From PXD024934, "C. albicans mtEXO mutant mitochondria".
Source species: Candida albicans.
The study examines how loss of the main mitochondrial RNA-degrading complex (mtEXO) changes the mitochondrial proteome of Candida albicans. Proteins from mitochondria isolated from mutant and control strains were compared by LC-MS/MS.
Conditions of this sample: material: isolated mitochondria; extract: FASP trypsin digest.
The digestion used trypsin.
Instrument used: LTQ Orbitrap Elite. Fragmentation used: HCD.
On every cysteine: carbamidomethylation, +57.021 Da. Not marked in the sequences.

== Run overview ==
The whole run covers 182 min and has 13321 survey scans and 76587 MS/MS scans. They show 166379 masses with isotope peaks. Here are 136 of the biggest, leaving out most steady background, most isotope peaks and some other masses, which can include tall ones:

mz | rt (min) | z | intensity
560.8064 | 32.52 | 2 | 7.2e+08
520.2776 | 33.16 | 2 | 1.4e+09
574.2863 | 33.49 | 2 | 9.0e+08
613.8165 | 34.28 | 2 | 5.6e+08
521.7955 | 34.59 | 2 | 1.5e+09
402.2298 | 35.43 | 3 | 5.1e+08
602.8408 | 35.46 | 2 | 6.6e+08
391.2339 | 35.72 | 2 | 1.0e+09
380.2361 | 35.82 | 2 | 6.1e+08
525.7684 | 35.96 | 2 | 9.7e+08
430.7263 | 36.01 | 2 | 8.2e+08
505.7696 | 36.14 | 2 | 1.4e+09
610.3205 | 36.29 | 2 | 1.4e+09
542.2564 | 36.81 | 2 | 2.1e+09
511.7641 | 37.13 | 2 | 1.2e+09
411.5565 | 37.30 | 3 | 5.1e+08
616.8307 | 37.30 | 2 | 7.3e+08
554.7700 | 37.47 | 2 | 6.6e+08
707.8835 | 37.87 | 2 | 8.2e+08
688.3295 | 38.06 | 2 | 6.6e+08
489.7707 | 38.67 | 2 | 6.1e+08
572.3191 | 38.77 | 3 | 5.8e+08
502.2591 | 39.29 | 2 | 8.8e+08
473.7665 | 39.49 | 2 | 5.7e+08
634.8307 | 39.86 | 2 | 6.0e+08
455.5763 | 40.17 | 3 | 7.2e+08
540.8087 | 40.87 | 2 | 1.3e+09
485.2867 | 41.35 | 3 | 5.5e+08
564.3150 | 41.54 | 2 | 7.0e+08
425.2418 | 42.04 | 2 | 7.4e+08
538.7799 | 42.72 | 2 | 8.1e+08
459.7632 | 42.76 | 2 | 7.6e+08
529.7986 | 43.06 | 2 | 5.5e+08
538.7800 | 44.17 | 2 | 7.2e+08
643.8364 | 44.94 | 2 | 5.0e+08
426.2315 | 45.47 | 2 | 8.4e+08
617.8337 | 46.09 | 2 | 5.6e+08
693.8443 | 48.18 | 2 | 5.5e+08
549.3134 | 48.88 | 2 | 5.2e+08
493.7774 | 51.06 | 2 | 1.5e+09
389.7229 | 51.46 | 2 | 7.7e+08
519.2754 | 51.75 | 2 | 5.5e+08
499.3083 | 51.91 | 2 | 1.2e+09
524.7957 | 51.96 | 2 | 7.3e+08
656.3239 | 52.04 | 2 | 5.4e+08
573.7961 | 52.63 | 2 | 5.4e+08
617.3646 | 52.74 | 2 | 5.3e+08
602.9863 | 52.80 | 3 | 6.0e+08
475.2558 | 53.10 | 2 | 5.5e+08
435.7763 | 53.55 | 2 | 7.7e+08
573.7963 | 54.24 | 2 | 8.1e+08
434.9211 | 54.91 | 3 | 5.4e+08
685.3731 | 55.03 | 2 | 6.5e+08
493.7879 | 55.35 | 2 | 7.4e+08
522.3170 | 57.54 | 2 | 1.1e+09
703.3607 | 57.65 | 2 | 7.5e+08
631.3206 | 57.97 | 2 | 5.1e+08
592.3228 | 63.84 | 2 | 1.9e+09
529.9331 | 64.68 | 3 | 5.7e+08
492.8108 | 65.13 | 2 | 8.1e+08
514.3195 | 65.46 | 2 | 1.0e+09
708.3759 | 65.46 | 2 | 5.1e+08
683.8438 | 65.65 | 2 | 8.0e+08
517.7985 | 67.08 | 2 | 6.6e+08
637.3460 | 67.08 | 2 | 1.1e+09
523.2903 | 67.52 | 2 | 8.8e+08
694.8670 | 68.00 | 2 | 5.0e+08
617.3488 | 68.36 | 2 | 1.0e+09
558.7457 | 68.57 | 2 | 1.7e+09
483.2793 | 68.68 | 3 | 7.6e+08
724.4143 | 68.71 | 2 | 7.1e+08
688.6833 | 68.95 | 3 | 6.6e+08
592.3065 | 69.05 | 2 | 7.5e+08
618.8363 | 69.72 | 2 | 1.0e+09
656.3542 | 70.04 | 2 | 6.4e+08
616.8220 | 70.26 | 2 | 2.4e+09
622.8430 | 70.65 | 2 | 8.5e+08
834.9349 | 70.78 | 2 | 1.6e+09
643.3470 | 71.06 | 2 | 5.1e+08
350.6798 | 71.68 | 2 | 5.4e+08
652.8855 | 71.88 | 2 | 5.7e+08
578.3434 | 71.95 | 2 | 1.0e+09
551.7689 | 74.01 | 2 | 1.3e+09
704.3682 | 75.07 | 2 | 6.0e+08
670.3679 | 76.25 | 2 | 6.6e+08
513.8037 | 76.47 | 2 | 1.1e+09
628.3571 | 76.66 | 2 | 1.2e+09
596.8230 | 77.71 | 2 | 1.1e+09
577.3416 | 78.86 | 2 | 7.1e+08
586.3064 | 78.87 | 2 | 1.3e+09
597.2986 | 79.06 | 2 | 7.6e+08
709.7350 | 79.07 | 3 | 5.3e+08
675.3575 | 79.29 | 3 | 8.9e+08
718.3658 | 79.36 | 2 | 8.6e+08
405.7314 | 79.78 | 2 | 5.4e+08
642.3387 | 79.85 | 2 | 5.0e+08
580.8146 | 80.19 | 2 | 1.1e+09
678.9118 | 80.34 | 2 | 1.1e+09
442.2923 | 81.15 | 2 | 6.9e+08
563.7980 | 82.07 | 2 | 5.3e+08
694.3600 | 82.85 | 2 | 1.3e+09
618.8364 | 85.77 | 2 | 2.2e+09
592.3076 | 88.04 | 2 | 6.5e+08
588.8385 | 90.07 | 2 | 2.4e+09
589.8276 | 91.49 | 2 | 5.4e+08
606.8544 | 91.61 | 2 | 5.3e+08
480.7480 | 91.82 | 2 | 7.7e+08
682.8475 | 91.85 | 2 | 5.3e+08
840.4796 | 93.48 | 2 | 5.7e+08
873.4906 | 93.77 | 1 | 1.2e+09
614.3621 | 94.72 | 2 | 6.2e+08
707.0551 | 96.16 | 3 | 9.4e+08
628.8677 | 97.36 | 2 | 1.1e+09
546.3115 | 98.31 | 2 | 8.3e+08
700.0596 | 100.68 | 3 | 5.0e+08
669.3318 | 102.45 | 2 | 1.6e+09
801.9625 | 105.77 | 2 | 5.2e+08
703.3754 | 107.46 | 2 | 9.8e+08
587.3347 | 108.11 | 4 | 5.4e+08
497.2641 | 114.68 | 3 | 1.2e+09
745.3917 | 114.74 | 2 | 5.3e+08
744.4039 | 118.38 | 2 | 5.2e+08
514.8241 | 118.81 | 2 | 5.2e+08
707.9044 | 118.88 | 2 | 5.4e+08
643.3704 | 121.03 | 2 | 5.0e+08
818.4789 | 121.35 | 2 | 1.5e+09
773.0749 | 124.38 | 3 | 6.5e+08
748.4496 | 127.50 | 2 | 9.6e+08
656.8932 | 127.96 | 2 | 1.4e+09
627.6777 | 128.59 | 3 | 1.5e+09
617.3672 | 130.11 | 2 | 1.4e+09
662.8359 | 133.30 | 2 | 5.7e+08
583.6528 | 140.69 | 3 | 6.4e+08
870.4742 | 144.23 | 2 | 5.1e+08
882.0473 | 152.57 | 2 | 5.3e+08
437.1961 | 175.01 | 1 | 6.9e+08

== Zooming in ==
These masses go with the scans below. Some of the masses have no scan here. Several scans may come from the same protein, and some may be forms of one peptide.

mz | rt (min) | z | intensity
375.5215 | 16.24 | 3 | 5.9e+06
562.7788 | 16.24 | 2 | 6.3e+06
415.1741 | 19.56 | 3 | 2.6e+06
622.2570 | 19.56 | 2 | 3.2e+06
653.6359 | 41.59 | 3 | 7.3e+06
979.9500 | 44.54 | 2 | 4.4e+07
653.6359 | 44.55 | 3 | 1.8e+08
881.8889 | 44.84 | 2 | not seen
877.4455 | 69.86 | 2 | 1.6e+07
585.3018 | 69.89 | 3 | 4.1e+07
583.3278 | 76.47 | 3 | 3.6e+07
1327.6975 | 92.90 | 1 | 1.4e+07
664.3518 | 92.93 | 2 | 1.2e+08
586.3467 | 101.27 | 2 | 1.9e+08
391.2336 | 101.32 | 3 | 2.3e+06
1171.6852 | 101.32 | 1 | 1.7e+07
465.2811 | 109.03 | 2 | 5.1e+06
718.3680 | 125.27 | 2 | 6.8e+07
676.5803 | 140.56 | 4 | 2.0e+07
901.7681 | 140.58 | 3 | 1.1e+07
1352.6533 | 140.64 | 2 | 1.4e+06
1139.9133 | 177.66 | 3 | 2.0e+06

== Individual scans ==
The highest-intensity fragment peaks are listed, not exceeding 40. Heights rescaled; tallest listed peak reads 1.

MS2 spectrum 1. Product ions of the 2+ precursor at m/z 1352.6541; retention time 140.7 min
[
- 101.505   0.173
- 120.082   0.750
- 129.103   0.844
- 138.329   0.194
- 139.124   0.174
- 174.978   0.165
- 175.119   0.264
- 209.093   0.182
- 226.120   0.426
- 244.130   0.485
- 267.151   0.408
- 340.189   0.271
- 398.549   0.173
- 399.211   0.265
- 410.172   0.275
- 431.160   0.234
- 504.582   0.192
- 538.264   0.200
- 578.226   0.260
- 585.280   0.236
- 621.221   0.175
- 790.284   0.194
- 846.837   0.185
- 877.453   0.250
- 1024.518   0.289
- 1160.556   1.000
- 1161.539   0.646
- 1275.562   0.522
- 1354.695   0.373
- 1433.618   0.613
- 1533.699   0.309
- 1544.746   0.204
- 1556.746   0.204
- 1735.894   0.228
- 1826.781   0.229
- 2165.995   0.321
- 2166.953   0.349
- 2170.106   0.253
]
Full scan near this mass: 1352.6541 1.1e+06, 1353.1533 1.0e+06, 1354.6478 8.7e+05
Matched peaks: 175.119 = y1; 399.211 = y3; 585.280 = y5; 1160.556 = y11; 1275.562 = y12; 1433.618 = y14; 2165.995 = y20; 410.172 = b3; 538.264 = b4; 877.453 = b7; 1024.518 = b8; 267.151 = a2; 244.130 = int. DK; 340.189 = int. PLE; 120.082 = immonium F
Candidate: FFDKPLEFFVSAN[+0.9840]GNSGFLGEHSR isolated at M+1
Match probability: 0.90
Protein: Carnitine O-acetyltransferase, mitochondrial (CAT2, Q5AMQ5)

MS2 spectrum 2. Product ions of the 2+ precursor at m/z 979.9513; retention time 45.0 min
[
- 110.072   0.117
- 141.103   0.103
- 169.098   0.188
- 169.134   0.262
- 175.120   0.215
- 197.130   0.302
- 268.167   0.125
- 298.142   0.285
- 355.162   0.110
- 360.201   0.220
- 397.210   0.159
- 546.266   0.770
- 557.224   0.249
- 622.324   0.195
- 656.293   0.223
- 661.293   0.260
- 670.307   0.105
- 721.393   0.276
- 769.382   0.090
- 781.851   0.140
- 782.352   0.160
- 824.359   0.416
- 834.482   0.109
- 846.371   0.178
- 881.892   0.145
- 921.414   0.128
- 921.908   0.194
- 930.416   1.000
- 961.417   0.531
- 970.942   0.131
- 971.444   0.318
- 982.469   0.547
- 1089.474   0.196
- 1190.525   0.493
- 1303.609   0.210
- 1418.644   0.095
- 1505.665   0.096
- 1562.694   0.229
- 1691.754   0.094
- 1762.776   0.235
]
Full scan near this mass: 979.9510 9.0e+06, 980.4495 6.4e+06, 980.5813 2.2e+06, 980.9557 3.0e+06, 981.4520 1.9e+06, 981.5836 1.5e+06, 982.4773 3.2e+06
Matched peaks: 175.120 = y1; 360.201 = y3; 546.266 = y5; 661.293 = y6; 824.359 = y7; 961.417 = y8; 1089.474 = y9; 1190.525 = y10; 1303.609 = y11; 1418.644 = y12; 1505.665 = y13; 1562.694 = y14; 781.851 = y14²⁺; 846.371 = y15²⁺; 1762.776 = y16; 881.892 = y16²⁺; 930.416 = y17²⁺; 197.130 = b2; 268.167 = b3; 397.210 = b4; 656.293 = b7; 769.382 = b8; 921.414 = y17-H2O²⁺; 921.908 = y17-NH3²⁺; 169.134 = a2; 970.942 = p-H2O²⁺; 971.444 = p-NH3²⁺; 141.103 = int. PA-CO; 169.098 = int. PA; 298.142 = int. PAE; 355.162 = int. PAEG; 557.224 = int. PAEGSD; 110.072 = immonium H; 782.352 = y14²⁺ isotope
Candidate: VPAEGSDITQHYDGEANR
Match probability: 0.99
Protein: Carnitine O-acetyltransferase, mitochondrial (CAT2, Q5AMQ5)

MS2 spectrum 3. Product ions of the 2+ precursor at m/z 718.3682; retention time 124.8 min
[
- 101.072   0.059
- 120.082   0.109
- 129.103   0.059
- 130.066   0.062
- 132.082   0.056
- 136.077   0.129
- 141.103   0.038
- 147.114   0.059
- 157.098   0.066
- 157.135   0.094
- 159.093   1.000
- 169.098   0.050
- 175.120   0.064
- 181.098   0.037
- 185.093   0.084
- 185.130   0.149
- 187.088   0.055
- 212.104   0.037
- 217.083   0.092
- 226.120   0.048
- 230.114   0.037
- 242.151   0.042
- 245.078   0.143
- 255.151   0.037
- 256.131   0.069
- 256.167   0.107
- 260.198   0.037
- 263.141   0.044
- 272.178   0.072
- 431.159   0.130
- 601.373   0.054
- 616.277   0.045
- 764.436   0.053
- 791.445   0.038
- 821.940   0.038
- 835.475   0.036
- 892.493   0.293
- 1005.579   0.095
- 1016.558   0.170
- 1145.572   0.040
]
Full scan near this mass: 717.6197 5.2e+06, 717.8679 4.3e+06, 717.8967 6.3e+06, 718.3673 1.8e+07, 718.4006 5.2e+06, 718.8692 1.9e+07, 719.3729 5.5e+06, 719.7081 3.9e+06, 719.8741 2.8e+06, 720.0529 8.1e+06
Matched peaks: 147.114 = y1; 260.198 = y2; 601.373 = y5; 764.436 = y6; 835.475 = y7; 892.493 = y8; 1005.579 = y9; 245.078 = b2; 431.159 = b3; 129.103 = y1-H2O; 217.083 = a2; 242.151 = int. LGA; 136.077 = immonium Y; 159.093 = immonium W
Candidate: DEWLGAYNNLLK
Match probability: 0.99
Protein: Carnitine O-acetyltransferase, mitochondrial (CAT2, Q5AMQ5)

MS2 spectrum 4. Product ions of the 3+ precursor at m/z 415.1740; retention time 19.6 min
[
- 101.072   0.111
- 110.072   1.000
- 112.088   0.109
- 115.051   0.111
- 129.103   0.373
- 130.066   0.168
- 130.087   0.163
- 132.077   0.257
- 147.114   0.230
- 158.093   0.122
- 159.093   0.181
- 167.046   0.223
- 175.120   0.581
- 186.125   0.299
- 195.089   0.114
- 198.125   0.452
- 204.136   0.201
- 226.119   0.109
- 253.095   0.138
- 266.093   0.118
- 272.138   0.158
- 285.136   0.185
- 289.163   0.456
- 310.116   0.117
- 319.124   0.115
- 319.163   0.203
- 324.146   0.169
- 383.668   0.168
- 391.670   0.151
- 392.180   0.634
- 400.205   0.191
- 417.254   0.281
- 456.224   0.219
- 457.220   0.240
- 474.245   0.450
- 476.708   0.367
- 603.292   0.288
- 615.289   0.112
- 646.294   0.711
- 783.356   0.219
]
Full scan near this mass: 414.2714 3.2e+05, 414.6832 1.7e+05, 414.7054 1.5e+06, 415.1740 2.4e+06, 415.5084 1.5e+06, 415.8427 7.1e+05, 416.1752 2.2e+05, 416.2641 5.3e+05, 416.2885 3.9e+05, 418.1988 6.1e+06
Matched peaks: 175.120 = y1; 289.163 = y2; 474.245 = y4; 646.294 = y6; 783.356 = y7; 392.180 = y7²⁺; 158.093 = y1-NH3; 272.138 = y2-NH3; 457.220 = y4-NH3; 383.668 = y7-NH3²⁺; 476.708 = y8-NH3²⁺; 319.124 = b5-H2O²⁺; 195.089 = int. HG; 310.116 = int. HGD; 324.146 = int. WH; 101.072 = immonium Q; 110.072 = immonium H; 112.088 = immonium R-NH3; 159.093 = immonium W
Candidate: NCWHGDGQNR
Match probability: 0.99
Protein: Carnitine O-acetyltransferase, mitochondrial (CAT2, Q5AMQ5)

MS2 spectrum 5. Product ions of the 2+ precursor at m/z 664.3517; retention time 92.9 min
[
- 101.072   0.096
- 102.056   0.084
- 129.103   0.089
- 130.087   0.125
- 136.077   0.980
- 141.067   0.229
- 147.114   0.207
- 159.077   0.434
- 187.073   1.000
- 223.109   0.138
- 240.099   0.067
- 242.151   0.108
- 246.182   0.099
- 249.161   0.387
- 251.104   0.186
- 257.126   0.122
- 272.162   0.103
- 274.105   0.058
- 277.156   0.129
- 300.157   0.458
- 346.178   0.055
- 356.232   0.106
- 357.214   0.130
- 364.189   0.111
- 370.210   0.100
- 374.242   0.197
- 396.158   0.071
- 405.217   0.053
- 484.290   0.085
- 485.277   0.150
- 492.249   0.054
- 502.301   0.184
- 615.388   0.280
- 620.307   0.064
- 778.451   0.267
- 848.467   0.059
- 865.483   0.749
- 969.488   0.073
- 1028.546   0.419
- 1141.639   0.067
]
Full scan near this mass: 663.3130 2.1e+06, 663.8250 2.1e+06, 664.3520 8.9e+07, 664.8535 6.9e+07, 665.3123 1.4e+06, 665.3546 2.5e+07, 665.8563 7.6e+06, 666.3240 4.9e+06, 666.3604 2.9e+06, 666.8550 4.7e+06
Matched peaks: 147.114 = y1; 246.182 = y2; 374.242 = y3; 502.301 = y4; 615.388 = y5; 778.451 = y6; 865.483 = y7; 1028.546 = y8; 1141.639 = y9; 187.073 = b2; 300.157 = b3; 129.103 = y1-H2O; 130.087 = y1-NH3; 356.232 = y3-H2O; 357.214 = y3-NH3; 484.290 = y4-H2O; 485.277 = y4-NH3; 159.077 = a2; 272.162 = a3; 223.109 = int. YS-CO; 242.151 = int. LQ; 249.161 = int. LY-CO; 251.104 = int. YS; 257.126 = int. QQ; 277.156 = int. LY; 346.178 = int. LYS-H2O; 364.189 = int. LYS; 370.210 = int. LQQ; 405.217 = int. YLQ; 492.249 = int. SYLQ; 101.072 = immonium Q; 102.056 = immonium E; 136.077 = immonium Y
Candidate: GELYSYLQQVK
Match probability: 0.99
Protein: Carnitine O-acetyltransferase, mitochondrial (CAT2, Q5AMQ5)

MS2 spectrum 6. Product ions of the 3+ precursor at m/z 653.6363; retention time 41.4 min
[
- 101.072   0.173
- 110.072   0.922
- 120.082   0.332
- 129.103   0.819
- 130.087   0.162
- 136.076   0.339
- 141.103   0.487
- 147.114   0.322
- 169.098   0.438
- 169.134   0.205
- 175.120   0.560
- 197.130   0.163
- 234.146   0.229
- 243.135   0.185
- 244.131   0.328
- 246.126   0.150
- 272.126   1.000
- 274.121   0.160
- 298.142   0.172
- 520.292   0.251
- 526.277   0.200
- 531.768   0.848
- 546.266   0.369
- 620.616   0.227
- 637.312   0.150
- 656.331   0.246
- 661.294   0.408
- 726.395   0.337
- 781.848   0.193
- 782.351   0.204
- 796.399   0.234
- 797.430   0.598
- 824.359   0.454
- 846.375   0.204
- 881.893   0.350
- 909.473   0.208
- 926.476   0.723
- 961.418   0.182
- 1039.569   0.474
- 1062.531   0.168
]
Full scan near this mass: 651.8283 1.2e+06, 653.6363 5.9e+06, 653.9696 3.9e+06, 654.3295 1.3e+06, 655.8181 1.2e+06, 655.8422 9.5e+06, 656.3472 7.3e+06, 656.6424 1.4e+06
Same neutral mass as scan 2, at another charge, but 4 min earlier. Shared peaks include that scan's y1, y5, y6, y7, y8, y14²⁺, y15²⁺ and y16²⁺.
Matched peaks: 175.120 = y1; 546.266 = y5; 661.294 = y6; 824.359 = y7; 961.418 = y8; 781.848 = y14²⁺; 846.375 = y15²⁺; 881.893 = y16²⁺; 620.616 = y17³⁺; 197.130 = b2; 169.134 = a2; 298.142 = int. PAE; 101.072 = immonium Q; 110.072 = immonium H; 136.076 = immonium Y; 782.351 = y14²⁺ isotope
Candidate: VPAEGSDITQHYDGEANR
Match probability: 0.90
Protein: Carnitine O-acetyltransferase, mitochondrial (CAT2, Q5AMQ5)

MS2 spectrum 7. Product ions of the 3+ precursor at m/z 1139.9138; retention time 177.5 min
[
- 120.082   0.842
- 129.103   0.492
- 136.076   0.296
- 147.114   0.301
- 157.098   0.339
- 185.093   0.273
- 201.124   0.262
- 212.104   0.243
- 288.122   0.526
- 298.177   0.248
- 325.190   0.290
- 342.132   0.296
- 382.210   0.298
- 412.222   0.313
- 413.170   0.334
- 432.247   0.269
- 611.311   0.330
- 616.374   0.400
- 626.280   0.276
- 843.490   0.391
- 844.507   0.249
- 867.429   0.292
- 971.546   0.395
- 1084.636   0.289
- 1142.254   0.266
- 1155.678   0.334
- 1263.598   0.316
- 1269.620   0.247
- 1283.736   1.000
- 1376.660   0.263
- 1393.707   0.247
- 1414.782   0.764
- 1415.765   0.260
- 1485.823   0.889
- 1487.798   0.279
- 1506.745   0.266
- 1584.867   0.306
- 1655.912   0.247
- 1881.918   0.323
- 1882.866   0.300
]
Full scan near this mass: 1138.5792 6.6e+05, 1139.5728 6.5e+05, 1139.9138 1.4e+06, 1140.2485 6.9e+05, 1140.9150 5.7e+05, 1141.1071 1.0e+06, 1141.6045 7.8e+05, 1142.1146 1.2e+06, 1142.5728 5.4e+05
Matched peaks: 147.114 = y1; 185.093 = b2; 298.177 = b3; 412.222 = b4; 611.311 = b6; 1506.745 = b28²⁺; 129.103 = y1-H2O; 157.098 = a2; 325.190 = int. PIN; 120.082 = immonium F
Candidate: SPINQASLESIFASAFVICLDSHNPVTIEEK isolated at M+1
Match probability: 0.55
Protein: Carnitine O-acetyltransferase, mitochondrial (CAT2, Q5AMQ5), if the peptide is right

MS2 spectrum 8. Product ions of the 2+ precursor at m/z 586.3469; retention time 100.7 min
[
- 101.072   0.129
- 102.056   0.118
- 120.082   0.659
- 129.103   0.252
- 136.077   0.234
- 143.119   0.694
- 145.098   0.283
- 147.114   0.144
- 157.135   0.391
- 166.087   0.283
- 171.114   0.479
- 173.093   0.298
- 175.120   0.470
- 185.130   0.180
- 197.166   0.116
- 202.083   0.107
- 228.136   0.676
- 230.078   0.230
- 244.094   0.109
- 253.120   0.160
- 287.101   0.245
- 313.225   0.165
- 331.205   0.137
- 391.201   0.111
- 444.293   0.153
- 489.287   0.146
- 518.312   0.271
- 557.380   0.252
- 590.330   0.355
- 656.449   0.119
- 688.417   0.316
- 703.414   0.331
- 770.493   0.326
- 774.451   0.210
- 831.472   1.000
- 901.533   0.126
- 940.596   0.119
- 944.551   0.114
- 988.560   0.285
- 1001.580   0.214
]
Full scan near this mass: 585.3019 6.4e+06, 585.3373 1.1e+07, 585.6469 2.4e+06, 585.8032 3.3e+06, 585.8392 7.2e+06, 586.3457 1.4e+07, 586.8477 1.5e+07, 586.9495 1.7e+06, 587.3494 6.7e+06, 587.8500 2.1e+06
Matched peaks: 175.120 = y1; 590.330 = y5; 703.414 = y6; 774.451 = y7; 831.472 = y8; 944.551 = y9; 1001.580 = y10; 171.114 = b2; 228.136 = b3; 143.119 = a2; 157.135 = int. AL-CO; 185.130 = int. AL
Candidate: GLGLGALTSLNR
Match probability: 0.99
Protein: Carnitine O-acetyltransferase, mitochondrial (CAT2, Q5AMQ5)

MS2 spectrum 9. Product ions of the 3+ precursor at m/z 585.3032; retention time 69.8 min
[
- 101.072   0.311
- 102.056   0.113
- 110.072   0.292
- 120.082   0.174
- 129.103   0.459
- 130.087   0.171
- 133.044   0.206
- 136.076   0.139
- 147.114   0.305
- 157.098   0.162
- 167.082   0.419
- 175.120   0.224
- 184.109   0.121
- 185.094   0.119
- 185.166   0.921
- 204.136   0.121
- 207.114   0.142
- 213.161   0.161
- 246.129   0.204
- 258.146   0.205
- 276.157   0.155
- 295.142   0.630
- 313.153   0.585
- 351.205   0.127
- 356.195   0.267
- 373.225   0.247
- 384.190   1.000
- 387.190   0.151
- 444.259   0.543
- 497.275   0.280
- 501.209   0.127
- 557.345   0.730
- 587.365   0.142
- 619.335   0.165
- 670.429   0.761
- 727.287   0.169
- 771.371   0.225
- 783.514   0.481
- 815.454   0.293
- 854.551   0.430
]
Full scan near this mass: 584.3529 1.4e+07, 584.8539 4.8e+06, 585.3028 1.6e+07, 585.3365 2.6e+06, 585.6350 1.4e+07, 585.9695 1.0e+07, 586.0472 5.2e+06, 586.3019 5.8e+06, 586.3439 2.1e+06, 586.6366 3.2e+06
Matched peaks: 147.114 = y1; 276.157 = y2; 619.335 = y5; 815.454 = y7; 771.371 = y13²⁺; 213.161 = b2; 129.103 = y1-H2O; 130.087 = y1-NH3; 258.146 = y2-H2O; 387.190 = y3-H2O; 185.166 = a2; 102.056 = immonium E; 110.072 = immonium H; 133.044 = immonium C(cam)
Candidate: VICLDSHNPVTIEEK
Match probability: 0.90
Protein: Carnitine O-acetyltransferase, mitochondrial (CAT2, Q5AMQ5)

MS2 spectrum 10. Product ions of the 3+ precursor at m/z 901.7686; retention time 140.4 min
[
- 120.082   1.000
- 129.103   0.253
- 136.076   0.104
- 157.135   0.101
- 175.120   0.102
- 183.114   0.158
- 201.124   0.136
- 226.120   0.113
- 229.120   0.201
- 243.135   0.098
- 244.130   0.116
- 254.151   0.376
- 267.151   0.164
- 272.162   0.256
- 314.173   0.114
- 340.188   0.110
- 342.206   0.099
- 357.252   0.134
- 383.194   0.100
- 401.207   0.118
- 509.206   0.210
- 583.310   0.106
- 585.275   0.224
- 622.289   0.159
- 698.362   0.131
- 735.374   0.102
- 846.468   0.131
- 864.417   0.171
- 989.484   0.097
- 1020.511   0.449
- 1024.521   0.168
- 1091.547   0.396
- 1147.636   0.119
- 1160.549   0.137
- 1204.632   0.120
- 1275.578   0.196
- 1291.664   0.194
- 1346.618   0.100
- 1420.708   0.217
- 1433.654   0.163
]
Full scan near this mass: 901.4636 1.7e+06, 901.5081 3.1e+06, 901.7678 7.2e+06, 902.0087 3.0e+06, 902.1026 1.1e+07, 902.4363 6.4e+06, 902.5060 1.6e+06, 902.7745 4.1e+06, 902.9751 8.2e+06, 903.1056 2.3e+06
Matched peaks: 175.120 = y1; 585.275 = y5; 698.362 = y6; 989.484 = y9; 1160.549 = y11; 1275.578 = y12; 1346.618 = y13; 1433.654 = y14; 1024.521 = b8; 267.151 = a2; 340.188 = int. PLE; 120.082 = immonium F
Candidate: FFDKPLEFFVSAN[+0.9840]GNSGFLGEHSR
Match probability: 0.90
Protein: Carnitine O-acetyltransferase, mitochondrial (CAT2, Q5AMQ5)

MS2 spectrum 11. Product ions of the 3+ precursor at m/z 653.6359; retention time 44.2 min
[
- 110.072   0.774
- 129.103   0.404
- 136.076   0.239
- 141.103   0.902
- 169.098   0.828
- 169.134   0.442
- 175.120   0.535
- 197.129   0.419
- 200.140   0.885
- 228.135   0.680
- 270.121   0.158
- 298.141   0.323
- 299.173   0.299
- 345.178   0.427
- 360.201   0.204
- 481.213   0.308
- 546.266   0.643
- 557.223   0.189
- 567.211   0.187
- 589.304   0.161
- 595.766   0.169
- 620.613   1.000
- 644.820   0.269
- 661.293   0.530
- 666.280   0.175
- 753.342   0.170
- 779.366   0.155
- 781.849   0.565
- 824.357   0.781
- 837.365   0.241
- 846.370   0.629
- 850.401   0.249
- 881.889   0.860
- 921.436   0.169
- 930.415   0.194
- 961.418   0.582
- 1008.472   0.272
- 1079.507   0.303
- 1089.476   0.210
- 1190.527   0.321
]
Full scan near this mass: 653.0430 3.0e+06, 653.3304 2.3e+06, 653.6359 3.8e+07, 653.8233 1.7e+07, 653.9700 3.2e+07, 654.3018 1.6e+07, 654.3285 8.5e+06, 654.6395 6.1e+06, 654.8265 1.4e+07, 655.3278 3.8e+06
Same precursor as scan 6, but 3 min later. Shared peaks include scan 6's y5, y6, y7, y8, y14²⁺, y15²⁺, y16²⁺ and y17³⁺.
Matched peaks: 175.120 = y1; 360.201 = y3; 546.266 = y5; 661.293 = y6; 824.357 = y7; 961.418 = y8; 481.213 = y8²⁺; 1089.476 = y9; 1190.527 = y10; 595.766 = y10²⁺; 753.342 = y13²⁺; 781.849 = y14²⁺; 846.370 = y15²⁺; 881.889 = y16²⁺; 930.415 = y17²⁺; 620.613 = y17³⁺; 197.129 = b2; 837.365 = y15-H2O²⁺; 169.134 = a2; 141.103 = int. PA-CO; 169.098 = int. PA; 298.141 = int. PAE; 557.223 = int. PAEGSD; 110.072 = immonium H; 136.076 = immonium Y
Candidate: VPAEGSDITQHYDGEANR
Match probability: 0.99
Protein: Carnitine O-acetyltransferase, mitochondrial (CAT2, Q5AMQ5)
Probably mixed in: NLASAALVCHHN/2 at m/z 653.82, with 228.135 = b2; 270.121 = y2; 299.173 = b3; 567.211 = y4; 666.280 = y5; 779.366 = y6; 850.401 = y7; 921.436 = y8; 1008.472 = y9; 1079.507 = y10

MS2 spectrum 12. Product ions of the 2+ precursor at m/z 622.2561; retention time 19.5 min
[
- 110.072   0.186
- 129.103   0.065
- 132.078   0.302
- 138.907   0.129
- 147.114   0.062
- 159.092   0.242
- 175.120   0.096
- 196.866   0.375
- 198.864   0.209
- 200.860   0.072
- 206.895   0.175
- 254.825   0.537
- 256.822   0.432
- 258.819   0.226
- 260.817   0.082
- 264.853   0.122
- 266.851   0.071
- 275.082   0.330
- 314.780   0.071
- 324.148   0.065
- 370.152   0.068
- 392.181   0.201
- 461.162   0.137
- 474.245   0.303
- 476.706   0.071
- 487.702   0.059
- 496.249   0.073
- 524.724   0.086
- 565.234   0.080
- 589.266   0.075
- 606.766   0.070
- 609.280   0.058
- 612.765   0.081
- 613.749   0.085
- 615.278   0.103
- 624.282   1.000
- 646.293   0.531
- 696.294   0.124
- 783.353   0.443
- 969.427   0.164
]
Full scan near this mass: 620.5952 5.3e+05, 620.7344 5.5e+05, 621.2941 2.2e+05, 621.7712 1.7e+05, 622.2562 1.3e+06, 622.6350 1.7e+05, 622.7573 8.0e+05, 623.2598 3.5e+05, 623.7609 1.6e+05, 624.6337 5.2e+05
Same neutral mass as scan 4, in a different charge state and at about the same time. Recurring here: scan 4's y1, y4, y6, y7 and y7²⁺.
Matched peaks: 175.120 = y1; 474.245 = y4; 589.266 = y5; 646.293 = y6; 783.353 = y7; 392.181 = y7²⁺; 969.427 = y8; 565.234 = y9²⁺; 275.082 = b2; 461.162 = b3; 476.706 = y8-NH3²⁺; 613.749 = p-NH3²⁺; 110.072 = immonium H; 159.092 = immonium W
Candidate: NCWHGDGQNR
Match probability: 0.99
Protein: Carnitine O-acetyltransferase, mitochondrial (CAT2, Q5AMQ5)

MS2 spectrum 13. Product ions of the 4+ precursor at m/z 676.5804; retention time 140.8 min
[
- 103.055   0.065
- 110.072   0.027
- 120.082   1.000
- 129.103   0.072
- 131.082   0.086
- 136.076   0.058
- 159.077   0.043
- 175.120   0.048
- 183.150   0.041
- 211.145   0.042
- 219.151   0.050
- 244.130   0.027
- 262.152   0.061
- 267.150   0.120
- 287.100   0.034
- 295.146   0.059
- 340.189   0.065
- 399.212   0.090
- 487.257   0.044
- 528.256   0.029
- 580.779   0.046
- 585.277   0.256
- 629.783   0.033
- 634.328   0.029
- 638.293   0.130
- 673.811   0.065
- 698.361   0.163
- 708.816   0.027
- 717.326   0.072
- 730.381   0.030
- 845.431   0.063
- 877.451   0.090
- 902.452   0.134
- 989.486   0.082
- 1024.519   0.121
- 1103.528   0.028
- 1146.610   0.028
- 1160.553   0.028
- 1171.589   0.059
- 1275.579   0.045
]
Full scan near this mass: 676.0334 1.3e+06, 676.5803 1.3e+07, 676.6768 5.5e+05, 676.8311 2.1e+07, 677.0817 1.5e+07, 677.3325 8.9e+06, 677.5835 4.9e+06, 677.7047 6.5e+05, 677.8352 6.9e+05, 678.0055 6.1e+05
Same neutral mass as scan 10, at another charge and at about the same time. Recurring here: scan 10's b8, y1, y5, y6, y9, y11 and y12.
Matched peaks: 175.120 = y1; 262.152 = y2; 399.212 = y3; 528.256 = y4; 585.277 = y5; 698.361 = y6; 845.431 = y7; 902.452 = y8; 989.486 = y9; 1103.528 = y10; 1160.553 = y11; 580.779 = y11²⁺; 1275.579 = y12; 638.293 = y12²⁺; 673.811 = y13²⁺; 717.326 = y14²⁺; 295.146 = b2; 877.451 = b7; 1024.519 = b8; 1171.589 = b9; 629.783 = y12-NH3²⁺; 708.816 = y14-NH3²⁺; 267.150 = a2; 131.082 = int. SA-CO; 159.077 = int. SA; 183.150 = int. PL-CO; 211.145 = int. PL; 244.130 = int. DK; 287.100 = int. N[+0.9840]GN; 340.189 = int. PLE; 487.257 = int. PLEF; 634.328 = int. PLEFF; 110.072 = immonium H; 120.082 = immonium F
Candidate: FFDKPLEFFVSAN[+0.9840]GNSGFLGEHSR
Match probability: 0.99
Protein: Carnitine O-acetyltransferase, mitochondrial (CAT2, Q5AMQ5)

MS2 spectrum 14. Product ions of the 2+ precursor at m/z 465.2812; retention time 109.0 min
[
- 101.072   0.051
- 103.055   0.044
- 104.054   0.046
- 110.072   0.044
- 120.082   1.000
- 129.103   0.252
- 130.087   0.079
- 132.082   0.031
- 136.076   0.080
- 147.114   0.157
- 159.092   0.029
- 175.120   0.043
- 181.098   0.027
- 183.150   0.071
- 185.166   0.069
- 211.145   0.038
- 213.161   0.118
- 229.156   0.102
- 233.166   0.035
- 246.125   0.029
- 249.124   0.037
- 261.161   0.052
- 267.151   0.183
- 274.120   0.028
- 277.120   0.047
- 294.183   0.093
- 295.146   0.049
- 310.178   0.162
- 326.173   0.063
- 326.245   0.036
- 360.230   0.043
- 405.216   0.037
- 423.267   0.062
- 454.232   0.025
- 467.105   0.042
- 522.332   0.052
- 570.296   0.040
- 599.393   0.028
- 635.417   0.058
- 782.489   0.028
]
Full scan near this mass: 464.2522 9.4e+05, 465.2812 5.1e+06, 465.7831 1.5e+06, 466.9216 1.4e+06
Matched peaks: 147.114 = y1; 310.178 = y2; 423.267 = y3; 522.332 = y4; 635.417 = y5; 782.489 = y6; 295.146 = b2; 129.103 = y1-H2O; 130.087 = y1-NH3; 267.151 = a2; 185.166 = int. IV-CO; 213.161 = int. IV; 233.166 = int. FI-CO; 261.161 = int. FI; 326.245 = int. IVI; 360.230 = int. FIV; 120.082 = immonium F; 136.076 = immonium Y
Candidate: FFIVIYK
Match probability: 0.99
Protein: Carnitine O-acetyltransferase, mitochondrial (CAT2, Q5AMQ5)

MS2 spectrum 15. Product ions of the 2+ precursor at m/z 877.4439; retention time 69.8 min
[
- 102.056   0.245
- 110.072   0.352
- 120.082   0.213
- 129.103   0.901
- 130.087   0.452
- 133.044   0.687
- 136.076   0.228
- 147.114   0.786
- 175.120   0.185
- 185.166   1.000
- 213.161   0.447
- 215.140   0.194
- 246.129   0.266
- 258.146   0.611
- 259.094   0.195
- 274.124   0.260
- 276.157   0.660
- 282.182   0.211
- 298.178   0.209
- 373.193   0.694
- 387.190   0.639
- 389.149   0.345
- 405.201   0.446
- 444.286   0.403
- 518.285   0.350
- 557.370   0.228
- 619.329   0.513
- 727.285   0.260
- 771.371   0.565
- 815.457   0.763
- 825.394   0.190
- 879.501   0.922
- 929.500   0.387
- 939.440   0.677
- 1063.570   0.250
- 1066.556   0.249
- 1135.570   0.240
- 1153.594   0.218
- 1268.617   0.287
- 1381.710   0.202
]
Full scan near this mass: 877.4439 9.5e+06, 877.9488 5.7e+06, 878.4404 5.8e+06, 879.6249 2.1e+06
Same neutral mass as scan 9, at another charge and at about the same time. The peaks in common include that scan's b2, y1, y2, y5, y7 and y13²⁺.
Matched peaks: 147.114 = y1; 276.157 = y2; 405.201 = y3; 518.285 = y4; 619.329 = y5; 815.457 = y7; 929.500 = y8; 1066.556 = y9; 1153.594 = y10; 1268.617 = y11; 1381.710 = y12; 771.371 = y13²⁺; 213.161 = b2; 373.193 = b3; 825.394 = b7; 939.440 = b8; 1135.570 = b10; 129.103 = y1-H2O; 130.087 = y1-NH3; 258.146 = y2-H2O; 387.190 = y3-H2O; 185.166 = a2; 215.140 = int. TI; 246.129 = int. IC-CO; 259.094 = int. EE; 274.124 = int. IC; 298.178 = int. PVT; 389.149 = int. CLD; 102.056 = immonium E; 110.072 = immonium H; 133.044 = immonium C(cam)
Candidate: VICLDSHNPVTIEEK
Match probability: 0.99
Protein: Carnitine O-acetyltransferase, mitochondrial (CAT2, Q5AMQ5)

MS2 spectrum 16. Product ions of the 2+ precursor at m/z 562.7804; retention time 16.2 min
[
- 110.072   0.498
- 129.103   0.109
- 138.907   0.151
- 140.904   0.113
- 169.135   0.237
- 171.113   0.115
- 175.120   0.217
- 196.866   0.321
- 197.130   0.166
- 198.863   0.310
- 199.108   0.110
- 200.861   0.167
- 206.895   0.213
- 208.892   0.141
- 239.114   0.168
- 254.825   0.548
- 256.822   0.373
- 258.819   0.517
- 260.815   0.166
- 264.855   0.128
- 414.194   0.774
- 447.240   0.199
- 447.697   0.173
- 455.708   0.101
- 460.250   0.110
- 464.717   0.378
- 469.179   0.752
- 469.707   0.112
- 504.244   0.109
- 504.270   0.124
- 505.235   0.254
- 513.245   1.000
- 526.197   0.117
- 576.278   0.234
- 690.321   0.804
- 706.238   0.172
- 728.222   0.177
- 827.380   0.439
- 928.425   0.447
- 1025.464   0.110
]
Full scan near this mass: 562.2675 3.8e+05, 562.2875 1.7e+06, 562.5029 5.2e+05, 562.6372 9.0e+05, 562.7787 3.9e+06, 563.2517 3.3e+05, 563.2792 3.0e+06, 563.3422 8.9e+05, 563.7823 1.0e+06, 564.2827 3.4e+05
Matched peaks: 175.120 = y1; 576.278 = y5; 690.321 = y6; 827.380 = y7; 414.194 = y7²⁺; 928.425 = y8; 464.717 = y8²⁺; 513.245 = y9²⁺; 197.130 = b2; 455.708 = y8-H2O²⁺; 504.244 = y9-H2O²⁺; 169.135 = a2; 171.113 = int. PT-CO; 199.108 = int. PT; 239.114 = int. TH; 110.072 = immonium H
Candidate: VPTHNESGQR
Match probability: 0.99
Protein: Carnitine O-acetyltransferase, mitochondrial (CAT2, Q5AMQ5)

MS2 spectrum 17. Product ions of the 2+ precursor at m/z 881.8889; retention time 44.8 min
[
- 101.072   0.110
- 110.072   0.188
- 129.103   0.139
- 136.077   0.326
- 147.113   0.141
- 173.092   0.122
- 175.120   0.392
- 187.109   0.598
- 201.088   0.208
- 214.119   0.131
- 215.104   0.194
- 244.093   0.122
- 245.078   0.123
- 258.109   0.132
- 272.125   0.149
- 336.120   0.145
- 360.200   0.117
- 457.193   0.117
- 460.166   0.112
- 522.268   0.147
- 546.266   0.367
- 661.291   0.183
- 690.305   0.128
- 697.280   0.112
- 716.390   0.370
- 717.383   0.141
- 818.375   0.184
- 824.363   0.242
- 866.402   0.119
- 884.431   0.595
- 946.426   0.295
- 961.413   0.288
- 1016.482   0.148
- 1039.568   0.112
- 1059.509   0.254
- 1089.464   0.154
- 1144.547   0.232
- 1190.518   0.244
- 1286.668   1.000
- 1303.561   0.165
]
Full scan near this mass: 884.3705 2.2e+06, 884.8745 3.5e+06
Relative to scan 11, this peptide measures about 196.12 Da lighter. The peaks in common include scan 11's y1, y3, y5, y6, y7, y8, y9 and y10.
Matched peaks: 175.120 = y1; 360.200 = y3; 546.266 = y5; 661.291 = y6; 824.363 = y7; 961.413 = y8; 1089.464 = y9; 1190.518 = y10; 201.088 = b2; 258.109 = b3; 460.166 = b5; 173.092 = a2; 336.120 = int. YDG; 101.072 = immonium Q; 110.072 = immonium H; 136.077 = immonium Y
Candidate: AEGSDITQHYDGEANR
Match probability: 0.99
Protein: Carnitine O-acetyltransferase, mitochondrial (CAT2, Q5AMQ5)

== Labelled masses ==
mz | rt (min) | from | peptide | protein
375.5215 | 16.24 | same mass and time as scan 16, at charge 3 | VPTHNESGQR | CAT2
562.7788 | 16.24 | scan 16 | VPTHNESGQR | CAT2
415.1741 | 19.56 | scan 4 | NCWHGDGQNR | CAT2
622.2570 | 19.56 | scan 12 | NCWHGDGQNR | CAT2
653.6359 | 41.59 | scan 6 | VPAEGSDITQHYDGEANR | CAT2
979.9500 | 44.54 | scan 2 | VPAEGSDITQHYDGEANR | CAT2
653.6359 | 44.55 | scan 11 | VPAEGSDITQHYDGEANR | CAT2
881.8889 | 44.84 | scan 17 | AEGSDITQHYDGEANR | CAT2
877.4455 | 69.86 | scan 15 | VICLDSHNPVTIEEK | CAT2
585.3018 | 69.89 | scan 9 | VICLDSHNPVTIEEK | CAT2
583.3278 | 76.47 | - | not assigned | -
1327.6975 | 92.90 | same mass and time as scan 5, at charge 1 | GELYSYLQQVK | CAT2
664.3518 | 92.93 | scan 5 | GELYSYLQQVK | CAT2
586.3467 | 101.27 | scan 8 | GLGLGALTSLNR | CAT2
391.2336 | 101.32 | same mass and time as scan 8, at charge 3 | GLGLGALTSLNR | CAT2
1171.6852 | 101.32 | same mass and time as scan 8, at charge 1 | GLGLGALTSLNR | CAT2
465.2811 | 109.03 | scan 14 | FFIVIYK | CAT2
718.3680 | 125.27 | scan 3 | DEWLGAYNNLLK | CAT2
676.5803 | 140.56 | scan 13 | FFDKPLEFFVSAN[+0.9840]GNSGFLGEHSR | CAT2
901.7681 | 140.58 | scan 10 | FFDKPLEFFVSAN[+0.9840]GNSGFLGEHSR | CAT2
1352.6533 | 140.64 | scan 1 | FFDKPLEFFVSAN[+0.9840]GNSGFLGEHSR isolated at M+1 | CAT2
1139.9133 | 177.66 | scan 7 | SPINQASLESIFASAFVICLDSHNPVTIEEK isolated at M+1 (uncertain) | CAT2, if the peptide is right

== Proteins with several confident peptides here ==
- Scans 1, 2, 3, 4, 5, 6, 8, 9, 10, 11, 12, 13, 14, 15, 16 and 17: 10 peptides of Carnitine O-acetyltransferase, mitochondrial (CAT2, Q5AMQ5). These scans cover residues 193-217, 223-232, 236-246, 253-276, 293-307 and 310-343 of its 632 residues. Scan 7 may belong here too.